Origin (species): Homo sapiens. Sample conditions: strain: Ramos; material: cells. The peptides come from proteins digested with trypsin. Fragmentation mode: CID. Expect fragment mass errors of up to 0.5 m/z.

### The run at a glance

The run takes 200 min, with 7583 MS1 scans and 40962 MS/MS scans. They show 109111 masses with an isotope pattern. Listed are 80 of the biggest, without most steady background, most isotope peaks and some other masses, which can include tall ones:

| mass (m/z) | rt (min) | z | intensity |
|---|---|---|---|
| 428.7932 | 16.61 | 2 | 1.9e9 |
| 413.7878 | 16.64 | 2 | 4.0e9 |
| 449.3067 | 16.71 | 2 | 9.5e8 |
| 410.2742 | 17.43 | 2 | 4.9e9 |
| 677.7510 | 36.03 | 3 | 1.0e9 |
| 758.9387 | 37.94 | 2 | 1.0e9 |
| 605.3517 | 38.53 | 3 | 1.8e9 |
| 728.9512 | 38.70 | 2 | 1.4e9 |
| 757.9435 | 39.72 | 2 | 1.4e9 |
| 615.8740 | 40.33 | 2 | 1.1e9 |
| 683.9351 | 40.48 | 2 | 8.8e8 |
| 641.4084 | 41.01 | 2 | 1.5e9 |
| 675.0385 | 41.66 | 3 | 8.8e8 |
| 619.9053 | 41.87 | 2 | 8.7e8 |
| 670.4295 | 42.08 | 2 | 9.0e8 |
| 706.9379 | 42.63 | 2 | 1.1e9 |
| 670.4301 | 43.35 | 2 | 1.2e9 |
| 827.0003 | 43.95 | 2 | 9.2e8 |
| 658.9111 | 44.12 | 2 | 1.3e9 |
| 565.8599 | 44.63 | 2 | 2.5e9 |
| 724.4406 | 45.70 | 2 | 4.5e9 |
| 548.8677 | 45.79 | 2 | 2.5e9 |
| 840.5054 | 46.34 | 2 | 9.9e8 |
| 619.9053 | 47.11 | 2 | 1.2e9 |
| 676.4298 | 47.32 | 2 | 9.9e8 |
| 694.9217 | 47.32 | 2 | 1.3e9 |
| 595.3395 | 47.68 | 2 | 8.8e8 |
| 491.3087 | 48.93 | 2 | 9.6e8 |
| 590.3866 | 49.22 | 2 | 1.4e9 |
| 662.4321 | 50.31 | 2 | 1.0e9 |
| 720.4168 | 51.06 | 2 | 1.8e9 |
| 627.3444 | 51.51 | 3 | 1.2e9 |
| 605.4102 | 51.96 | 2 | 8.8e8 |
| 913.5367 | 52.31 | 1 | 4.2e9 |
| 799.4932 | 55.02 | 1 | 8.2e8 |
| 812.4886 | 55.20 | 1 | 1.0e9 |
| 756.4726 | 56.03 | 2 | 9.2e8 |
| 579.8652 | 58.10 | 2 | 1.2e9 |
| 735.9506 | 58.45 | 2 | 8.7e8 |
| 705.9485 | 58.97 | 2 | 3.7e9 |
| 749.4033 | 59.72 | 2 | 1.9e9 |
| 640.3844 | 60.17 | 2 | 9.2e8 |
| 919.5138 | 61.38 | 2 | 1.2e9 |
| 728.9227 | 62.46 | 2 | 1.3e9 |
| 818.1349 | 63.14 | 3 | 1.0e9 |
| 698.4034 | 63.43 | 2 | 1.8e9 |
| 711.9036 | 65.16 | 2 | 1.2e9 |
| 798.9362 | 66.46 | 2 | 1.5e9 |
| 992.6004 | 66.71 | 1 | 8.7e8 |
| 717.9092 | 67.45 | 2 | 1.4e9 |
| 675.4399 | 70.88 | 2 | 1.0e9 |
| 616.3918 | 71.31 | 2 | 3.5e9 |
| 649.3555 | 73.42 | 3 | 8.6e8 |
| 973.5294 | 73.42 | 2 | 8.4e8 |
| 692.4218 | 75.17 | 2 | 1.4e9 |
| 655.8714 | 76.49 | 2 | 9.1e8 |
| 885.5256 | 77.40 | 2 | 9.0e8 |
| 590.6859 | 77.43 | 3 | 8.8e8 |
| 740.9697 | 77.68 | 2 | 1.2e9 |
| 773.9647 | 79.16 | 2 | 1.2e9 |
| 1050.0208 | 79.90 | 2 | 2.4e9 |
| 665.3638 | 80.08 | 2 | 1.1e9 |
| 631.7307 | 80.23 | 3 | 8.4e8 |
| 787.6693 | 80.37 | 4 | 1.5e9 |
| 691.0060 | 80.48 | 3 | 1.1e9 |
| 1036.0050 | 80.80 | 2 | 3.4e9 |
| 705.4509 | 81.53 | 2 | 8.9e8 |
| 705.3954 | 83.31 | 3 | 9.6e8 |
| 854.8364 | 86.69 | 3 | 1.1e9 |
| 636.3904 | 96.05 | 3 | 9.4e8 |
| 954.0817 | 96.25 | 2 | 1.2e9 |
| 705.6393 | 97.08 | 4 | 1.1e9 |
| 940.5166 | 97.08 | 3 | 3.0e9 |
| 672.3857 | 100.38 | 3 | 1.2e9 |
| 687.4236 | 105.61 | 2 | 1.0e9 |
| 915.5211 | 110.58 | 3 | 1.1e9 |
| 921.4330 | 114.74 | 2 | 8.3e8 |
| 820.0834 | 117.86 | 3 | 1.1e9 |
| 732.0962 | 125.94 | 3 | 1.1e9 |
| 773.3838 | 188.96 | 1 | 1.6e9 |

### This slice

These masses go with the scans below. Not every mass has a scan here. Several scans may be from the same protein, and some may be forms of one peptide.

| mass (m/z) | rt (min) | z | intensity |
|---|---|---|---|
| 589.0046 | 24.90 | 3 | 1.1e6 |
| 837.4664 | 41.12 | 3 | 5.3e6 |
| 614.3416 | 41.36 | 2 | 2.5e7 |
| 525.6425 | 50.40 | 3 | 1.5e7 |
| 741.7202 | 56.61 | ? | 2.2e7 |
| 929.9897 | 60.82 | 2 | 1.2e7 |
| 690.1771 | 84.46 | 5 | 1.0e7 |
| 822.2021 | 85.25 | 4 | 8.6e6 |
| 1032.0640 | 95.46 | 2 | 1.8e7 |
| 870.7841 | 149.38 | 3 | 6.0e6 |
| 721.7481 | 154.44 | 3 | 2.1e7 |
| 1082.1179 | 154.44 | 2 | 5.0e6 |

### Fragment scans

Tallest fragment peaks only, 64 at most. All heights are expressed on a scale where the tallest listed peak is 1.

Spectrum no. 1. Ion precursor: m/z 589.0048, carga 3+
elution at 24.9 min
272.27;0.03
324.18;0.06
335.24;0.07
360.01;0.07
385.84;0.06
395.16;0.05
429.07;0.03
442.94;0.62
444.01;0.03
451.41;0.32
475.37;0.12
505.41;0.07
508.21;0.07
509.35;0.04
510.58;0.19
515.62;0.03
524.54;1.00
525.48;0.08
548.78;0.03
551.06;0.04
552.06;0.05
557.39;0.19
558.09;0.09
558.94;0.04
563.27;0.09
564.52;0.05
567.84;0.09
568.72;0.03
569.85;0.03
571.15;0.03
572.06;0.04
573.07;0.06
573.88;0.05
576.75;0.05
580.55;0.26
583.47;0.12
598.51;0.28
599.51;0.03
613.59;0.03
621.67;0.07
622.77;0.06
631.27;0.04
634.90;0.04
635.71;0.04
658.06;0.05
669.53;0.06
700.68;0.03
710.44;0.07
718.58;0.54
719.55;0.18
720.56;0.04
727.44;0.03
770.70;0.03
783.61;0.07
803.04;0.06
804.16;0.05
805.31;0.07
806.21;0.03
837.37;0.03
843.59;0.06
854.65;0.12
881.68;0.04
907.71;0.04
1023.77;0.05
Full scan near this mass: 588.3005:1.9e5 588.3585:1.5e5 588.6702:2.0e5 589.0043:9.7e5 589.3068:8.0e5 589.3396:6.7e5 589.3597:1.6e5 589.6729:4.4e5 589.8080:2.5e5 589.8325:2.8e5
Suggested sequence: [+304.2071]-AEQHNYPGIK[+304.2071] [0.99]
Source protein: Cytoskeleton-associated protein 2-like (CKAP2L, Q8IYA6)
Peak labels:
ion	m/z
y1	451.41
y2	564.52
y4	718.58
y5	881.68
b2	505.41
b5(2+)	442.94
b6(2+)	524.54
b7(2+)	573.07
b9(2+)	658.06
precursor-H2O(3+)	583.47
y4+i	719.55

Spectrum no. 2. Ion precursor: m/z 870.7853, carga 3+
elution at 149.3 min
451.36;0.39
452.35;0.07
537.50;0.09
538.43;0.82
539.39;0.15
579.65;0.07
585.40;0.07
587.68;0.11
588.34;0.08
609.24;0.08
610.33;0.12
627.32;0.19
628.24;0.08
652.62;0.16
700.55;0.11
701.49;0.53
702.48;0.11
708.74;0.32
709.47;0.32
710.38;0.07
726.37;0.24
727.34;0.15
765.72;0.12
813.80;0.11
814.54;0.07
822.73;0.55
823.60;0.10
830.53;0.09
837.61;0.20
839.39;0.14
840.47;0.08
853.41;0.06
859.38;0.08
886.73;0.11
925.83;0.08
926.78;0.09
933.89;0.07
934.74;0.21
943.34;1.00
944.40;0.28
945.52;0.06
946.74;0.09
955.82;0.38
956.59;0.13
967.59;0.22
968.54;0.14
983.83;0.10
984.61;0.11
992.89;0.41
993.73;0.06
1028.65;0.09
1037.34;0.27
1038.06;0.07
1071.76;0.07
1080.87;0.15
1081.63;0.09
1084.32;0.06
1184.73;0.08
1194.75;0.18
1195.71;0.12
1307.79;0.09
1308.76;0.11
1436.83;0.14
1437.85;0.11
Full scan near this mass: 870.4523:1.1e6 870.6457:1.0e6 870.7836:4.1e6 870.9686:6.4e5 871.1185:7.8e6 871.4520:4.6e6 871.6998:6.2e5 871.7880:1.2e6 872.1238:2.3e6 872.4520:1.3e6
Suggested sequence: SYYNVVLQNILETENEYSK[+304.2071] [0.99]
Source protein: Rho guanine nucleotide exchange factor 7 (ARHGEF7, Q14155)
Peak labels:
ion	m/z
y1	451.36
y2	538.43
y3	701.49
y4	830.53
y6(2+)	537.50
y8(2+)	652.62
y9(2+)	708.74
y10(2+)	765.72
y11(2+)	822.73
y12(2+)	886.73
y13(2+)	943.34
y14(2+)	992.89
b5	627.32
b6	726.37
b7	839.39
b8	967.59
b10	1194.75
b11	1307.79
b12	1436.83
b16(2+)	955.82
b17(2+)	1037.34
b18(2+)	1080.87
b5-H2O	609.24
b5-NH3	610.33
b16-H2O(2+)	946.74
b18-H2O(2+)	1071.76
y1+i	452.35
y2+i	539.39
b5+i	628.24
y3+i	702.48
b7+i	840.47
b8+i	968.54
b10+i	1195.71
b12+i	1437.85

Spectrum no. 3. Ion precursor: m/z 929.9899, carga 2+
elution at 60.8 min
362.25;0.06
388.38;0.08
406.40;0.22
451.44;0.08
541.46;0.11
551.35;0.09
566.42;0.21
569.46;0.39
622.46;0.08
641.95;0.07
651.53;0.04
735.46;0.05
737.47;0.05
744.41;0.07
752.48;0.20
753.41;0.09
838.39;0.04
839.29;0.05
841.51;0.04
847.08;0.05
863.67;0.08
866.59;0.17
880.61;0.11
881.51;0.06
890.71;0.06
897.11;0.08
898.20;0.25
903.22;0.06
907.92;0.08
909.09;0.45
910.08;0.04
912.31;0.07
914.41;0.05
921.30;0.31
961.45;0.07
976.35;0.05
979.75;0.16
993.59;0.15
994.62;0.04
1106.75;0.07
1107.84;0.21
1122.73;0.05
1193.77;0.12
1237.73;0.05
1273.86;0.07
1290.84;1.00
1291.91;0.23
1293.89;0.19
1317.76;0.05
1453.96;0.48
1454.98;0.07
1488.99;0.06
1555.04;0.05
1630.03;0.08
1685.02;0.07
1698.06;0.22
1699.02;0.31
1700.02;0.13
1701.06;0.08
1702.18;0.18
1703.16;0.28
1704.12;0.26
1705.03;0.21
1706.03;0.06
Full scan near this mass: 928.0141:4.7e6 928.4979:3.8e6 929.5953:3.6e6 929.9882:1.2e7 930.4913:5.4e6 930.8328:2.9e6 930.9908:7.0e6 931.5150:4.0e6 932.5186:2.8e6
Suggested sequence: [+304.2071]-TYPSLLQGEYNNR [0.99]
Source protein: Cytoskeleton-associated protein 2-like (CKAP2L, Q8IYA6)
Peak labels:
ion	m/z
y4	566.42
y6	752.48
y7	880.61
y8	993.59
y9	1106.75
y10	1193.77
y11	1290.84
y12	1453.96
b1	406.40
b2	569.46
b5	866.59
b6	979.75
b7	1107.84
b9	1293.89
b12	1685.02
y11-NH3	1273.86
b2-H2O	551.35
a2	541.46
precursor-H2O(2+)	921.30
y6+i	753.41
y7+i	881.51
y8+i	994.62
y11+i	1291.91
y12+i	1454.98

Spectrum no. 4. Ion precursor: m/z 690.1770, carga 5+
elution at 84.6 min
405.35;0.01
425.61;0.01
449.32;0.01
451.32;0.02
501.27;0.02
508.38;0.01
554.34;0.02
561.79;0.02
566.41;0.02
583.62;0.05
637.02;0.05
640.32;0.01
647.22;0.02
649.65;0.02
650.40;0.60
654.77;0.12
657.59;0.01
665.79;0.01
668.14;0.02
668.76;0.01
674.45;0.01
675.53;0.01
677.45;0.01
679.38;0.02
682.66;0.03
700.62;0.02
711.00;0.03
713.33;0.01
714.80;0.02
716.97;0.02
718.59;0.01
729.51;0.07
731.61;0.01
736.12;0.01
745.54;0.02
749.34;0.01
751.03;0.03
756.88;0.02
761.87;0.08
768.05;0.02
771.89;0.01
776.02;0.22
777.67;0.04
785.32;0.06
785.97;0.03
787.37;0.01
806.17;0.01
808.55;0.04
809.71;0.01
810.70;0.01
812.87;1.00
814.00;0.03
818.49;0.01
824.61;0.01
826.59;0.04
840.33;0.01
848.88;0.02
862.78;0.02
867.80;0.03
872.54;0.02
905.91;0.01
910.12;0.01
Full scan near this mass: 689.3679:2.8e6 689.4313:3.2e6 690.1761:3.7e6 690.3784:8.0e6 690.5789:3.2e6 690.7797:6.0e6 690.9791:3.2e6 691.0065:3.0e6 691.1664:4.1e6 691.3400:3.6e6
Suggested sequence: SIFGEDALANVSIEK[+304.2071]PIHQGPDAAVTGHIR [0.85] or other [0.15]
Source protein: Coatomer subunit beta (COPB1, P53618)
Peak labels:
ion	m/z
y15-H2O(2+)	776.02

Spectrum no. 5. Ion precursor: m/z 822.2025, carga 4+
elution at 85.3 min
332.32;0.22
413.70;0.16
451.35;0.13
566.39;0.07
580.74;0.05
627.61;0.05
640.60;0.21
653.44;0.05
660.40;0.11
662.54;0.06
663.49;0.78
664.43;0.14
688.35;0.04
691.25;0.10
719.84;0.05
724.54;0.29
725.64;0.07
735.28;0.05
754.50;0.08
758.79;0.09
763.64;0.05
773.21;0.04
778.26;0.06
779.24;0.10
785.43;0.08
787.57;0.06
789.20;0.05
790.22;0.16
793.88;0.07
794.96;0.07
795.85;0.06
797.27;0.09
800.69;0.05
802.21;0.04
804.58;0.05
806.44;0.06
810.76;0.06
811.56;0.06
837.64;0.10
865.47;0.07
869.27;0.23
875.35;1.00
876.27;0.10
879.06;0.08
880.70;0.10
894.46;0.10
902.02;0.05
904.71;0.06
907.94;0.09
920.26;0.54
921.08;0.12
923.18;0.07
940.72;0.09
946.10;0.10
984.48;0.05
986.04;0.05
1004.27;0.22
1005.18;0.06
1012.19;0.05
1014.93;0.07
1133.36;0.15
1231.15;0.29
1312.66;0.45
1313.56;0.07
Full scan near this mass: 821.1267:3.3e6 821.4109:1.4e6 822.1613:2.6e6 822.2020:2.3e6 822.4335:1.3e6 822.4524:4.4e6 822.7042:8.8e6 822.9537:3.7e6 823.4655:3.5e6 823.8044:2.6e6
Suggested sequence: THIYIQTDITGYK[+304.2071]PAPGDLAYPDK[+304.2071] [0.90]
Source protein: Conserved oligomeric Golgi complex subunit 3 (COG3, Q96JB2)
Peak labels:
ion	m/z
y1	451.35
y2	566.39
y3	663.49
y3(2+)	332.32
y4(2+)	413.70
y11(2+)	724.54
y12(2+)	940.72
b13(2+)	920.26
b15(2+)	1004.27
b19(3+)	797.27
b20(2+)	1231.15
b21(2+)	1312.66
b21(3+)	875.35
b23(3+)	946.10
y3+i	664.43

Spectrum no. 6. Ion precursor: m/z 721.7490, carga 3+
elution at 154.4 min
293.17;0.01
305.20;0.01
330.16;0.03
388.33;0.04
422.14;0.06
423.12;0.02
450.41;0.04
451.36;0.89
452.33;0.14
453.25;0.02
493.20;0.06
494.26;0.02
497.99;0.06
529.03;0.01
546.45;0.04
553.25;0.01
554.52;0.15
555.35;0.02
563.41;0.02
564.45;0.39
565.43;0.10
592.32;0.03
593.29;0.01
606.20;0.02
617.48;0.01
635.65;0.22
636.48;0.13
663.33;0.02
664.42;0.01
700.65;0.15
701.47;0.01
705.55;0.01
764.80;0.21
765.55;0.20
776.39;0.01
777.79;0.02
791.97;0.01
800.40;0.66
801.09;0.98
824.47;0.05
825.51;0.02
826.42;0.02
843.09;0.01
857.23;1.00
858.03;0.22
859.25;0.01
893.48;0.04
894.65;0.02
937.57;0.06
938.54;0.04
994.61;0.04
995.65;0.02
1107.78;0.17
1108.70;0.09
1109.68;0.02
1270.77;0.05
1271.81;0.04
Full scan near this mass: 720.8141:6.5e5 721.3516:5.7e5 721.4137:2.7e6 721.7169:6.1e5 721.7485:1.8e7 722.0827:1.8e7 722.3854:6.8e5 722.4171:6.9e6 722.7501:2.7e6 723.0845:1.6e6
Suggested sequence: [+304.2071]-GTFDVIGLYEEAIK[+304.2071] [0.99]
Source protein: Cytoskeleton-associated protein 2-like (CKAP2L, Q8IYA6)
Peak labels:
ion	m/z
y1	451.36
y2	564.45
y5	893.48
b5	824.47
b6	937.57
b7	994.61
b7(2+)	497.99
b8	1107.78
b8(2+)	554.52
b9	1270.77
b10(2+)	700.65
b11(2+)	764.80
b12(2+)	800.40
b13(2+)	857.23
y2-H2O	546.45
b3-H2O	592.32
y3 or b9(2+)	635.65
y1+i	452.33
y2+i	565.43
b3-H2O+i	593.29
b5+i	825.51
y5+i	894.65
b6+i	938.54
b7+i	995.65
b8+i	1108.70
b9+i	1271.81

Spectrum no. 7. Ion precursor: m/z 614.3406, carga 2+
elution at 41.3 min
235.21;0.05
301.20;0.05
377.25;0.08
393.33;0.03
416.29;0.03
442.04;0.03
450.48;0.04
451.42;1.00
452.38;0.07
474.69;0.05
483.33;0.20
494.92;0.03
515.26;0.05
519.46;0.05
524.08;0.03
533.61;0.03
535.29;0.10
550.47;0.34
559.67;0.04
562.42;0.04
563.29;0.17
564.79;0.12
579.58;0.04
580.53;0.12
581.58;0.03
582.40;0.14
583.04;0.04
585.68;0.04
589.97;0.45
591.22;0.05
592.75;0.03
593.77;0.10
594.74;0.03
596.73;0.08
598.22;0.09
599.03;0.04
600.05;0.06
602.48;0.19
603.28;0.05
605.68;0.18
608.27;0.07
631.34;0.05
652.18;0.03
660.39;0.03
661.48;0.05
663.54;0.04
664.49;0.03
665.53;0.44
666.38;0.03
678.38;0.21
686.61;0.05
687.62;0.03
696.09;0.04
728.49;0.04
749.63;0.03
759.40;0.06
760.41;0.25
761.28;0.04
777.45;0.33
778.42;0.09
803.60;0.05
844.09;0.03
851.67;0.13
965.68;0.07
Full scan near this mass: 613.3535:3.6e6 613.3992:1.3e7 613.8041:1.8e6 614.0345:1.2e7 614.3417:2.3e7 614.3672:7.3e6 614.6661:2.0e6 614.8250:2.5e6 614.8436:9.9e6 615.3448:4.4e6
Suggested sequence: VYNWDVK[+304.2071] [0.99]
Source protein: Prefoldin subunit 3 (VBP1, P61758)
Peak labels:
ion	m/z
y1	451.42
y2	550.47
y3	665.53
y4	851.67
y5	965.68
y5(2+)	483.33
y6(2+)	564.79
b3	377.25
b4	563.29
b5	678.38
b6	777.45
b5-H2O	660.39
b6-H2O	759.40
b6-NH3	760.41
a2	235.21
precursor-H2O(2+)	605.68
y1+i	452.38
y3+i	666.38
b6-NH3+i	761.28
b6+i	778.42

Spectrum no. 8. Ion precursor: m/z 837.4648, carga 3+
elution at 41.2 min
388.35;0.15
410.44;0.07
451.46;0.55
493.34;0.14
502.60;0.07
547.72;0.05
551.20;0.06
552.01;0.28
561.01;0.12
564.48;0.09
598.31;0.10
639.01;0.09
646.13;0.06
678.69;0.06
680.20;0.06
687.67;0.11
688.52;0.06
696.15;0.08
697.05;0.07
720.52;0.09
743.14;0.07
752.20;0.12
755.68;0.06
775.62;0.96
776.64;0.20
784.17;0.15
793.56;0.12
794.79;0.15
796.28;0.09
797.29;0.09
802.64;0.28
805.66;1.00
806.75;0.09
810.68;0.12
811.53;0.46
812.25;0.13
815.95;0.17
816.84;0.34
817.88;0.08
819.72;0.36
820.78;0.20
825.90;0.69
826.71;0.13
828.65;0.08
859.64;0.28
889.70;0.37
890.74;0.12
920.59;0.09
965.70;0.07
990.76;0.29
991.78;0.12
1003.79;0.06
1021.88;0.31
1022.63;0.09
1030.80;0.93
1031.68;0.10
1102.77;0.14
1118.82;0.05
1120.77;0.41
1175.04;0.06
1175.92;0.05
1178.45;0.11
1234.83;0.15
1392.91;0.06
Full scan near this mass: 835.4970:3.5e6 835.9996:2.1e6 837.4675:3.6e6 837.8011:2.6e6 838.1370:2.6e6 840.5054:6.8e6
Suggested sequence: [+304.2071]-TQADVTTVNGTQTNPNIK[+304.2071] [0.99]
Source protein: Cytoskeleton-associated protein 2-like (CKAP2L, Q8IYA6)
Peak labels:
ion	m/z
y1	451.46
y2	564.48
y3	678.69
y4	775.62
y4(2+)	388.35
y5	889.70
y6	990.76
y7	1118.82
y9(2+)	639.01
y10(2+)	696.15
y12(2+)	796.28
b4	720.52
b5	819.72
b5(2+)	410.44
b6	920.59
b8	1120.77
b8(2+)	561.01
b9	1234.83
b11	1392.91
b13(2+)	811.53
b17(2+)	1030.80
b7-H2O	1003.79
b8-H2O	1102.77
b12-H2O(2+)	752.20
b14-H2O(2+)	859.64
b13-H2O(2+) or b5-NH3	802.64
b17-H2O(2+) or b7	1021.88
y4+i	776.64
b5+i	820.78
y5+i	890.74
y6+i	991.78

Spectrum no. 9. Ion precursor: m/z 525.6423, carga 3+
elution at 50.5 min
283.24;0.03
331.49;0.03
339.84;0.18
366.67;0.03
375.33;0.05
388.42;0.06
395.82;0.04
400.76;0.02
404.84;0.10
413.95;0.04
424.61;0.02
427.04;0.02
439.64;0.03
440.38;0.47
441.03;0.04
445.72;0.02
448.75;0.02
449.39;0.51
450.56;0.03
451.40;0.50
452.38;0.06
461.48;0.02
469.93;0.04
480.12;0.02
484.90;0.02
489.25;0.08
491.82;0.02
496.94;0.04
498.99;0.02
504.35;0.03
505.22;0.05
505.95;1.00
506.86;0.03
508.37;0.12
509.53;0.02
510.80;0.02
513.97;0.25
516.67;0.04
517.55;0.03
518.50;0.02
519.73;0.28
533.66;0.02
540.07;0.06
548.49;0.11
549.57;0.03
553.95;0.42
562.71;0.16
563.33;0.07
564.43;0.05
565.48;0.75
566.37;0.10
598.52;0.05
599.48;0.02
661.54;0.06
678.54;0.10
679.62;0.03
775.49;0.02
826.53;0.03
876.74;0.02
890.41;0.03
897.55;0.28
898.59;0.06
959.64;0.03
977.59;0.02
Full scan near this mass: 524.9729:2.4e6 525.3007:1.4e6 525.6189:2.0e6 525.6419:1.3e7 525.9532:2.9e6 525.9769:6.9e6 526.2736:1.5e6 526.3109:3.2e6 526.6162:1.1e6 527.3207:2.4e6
Suggested sequence: [+304.2071]-GFDTTAINK[+304.2071] [0.70] or other [0.30]
Source protein: Rho guanine nucleotide exchange factor 7 (ARHGEF7, Q14155), if the peptide is right
Peak labels:
ion	m/z
y1	451.40
y2	565.48
y3	678.54
y3(2+)	339.84
y4(2+)	375.33
b5	826.53
b6	897.55
b6(2+)	449.39
b7(2+)	505.95
b8(2+)	562.71
y2-NH3	548.49
b5-H2O(2+)	404.84
b6-H2O(2+)	440.38
b8-H2O(2+)	553.95
precursor-H2O(3+)	519.73
y1+i	452.38
y2-NH3+i	549.57
y2+i	566.37
y3+i	679.62
b6+i	898.59

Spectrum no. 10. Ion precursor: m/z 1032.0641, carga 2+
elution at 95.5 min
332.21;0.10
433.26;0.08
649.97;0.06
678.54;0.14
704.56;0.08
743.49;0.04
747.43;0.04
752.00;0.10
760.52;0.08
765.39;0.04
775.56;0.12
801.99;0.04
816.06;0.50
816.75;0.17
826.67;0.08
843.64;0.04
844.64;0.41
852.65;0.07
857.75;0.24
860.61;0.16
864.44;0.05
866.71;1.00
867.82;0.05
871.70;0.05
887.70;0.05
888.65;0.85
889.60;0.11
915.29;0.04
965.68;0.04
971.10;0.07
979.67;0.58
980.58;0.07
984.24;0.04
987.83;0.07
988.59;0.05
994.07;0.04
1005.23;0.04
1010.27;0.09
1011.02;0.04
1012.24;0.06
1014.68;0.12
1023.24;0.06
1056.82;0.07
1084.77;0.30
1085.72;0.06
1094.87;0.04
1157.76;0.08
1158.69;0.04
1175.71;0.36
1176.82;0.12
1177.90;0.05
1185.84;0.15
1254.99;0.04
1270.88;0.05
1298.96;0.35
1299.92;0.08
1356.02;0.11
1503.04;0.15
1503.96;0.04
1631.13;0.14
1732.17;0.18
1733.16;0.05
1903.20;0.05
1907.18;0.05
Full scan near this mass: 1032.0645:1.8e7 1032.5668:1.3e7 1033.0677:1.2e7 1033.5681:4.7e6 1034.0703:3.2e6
Suggested sequence: [+304.2071]-RNEALPVTLGFQTPES [0.99]
Source protein: Cytoskeleton-associated protein 2-like (CKAP2L, Q8IYA6)
Peak labels:
ion	m/z
y3	332.21
y4	433.26
y7	765.39
y9	979.67
y11	1175.71
b3	704.56
b4	775.56
b5	888.65
b7	1084.77
b8	1185.84
b9	1298.96
b10	1356.02
b10(2+)	678.54
b11	1503.04
b11(2+)	752.00
b12	1631.13
b12(2+)	816.06
b13	1732.17
b13(2+)	866.71
b14(2+)	915.29
y7-H2O	747.43
y11-H2O	1157.76
b5-NH3	871.70
b13-H2O(2+)	857.75
a7	1056.82
y8-H2O or a5	860.61
precursor-H2O(2+)	1023.24
b5+i	889.60
y9+i	980.58
b7+i	1085.72
y11+i	1176.82
b9+i	1299.92
b11+i	1503.96
b13+i	1733.16

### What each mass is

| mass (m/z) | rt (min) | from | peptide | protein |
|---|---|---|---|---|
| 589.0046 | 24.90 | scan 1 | [+304.2071]-AEQHNYPGIK[+304.2071] | CKAP2L |
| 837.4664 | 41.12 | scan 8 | [+304.2071]-TQADVTTVNGTQTNPNIK[+304.2071] | CKAP2L |
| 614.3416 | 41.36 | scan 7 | VYNWDVK[+304.2071] | VBP1 |
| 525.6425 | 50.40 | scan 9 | [+304.2071]-GFDTTAINK[+304.2071] (uncertain) | ARHGEF7, if the peptide is right |
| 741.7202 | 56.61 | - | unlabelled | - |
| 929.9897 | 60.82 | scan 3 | [+304.2071]-TYPSLLQGEYNNR | CKAP2L |
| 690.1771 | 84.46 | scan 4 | SIFGEDALANVSIEK[+304.2071]PIHQGPDAAVTGHIR | COPB1 |
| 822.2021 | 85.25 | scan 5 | THIYIQTDITGYK[+304.2071]PAPGDLAYPDK[+304.2071] | COG3 |
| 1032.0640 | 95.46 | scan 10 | [+304.2071]-RNEALPVTLGFQTPES | CKAP2L |
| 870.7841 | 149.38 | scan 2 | SYYNVVLQNILETENEYSK[+304.2071] | ARHGEF7 |
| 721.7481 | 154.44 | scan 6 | [+304.2071]-GTFDVIGLYEEAIK[+304.2071] | CKAP2L |
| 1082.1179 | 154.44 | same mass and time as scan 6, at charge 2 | [+304.2071]-GTFDVIGLYEEAIK[+304.2071] | CKAP2L |

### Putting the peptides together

- Scans 1, 3, 6, 8 and 10: 5 peptides of Cytoskeleton-associated protein 2-like (CKAP2L, Q8IYA6). These scans cover residues 335-347, 439-456, 569-582, 654-663 and 730-745 of its 745 residues.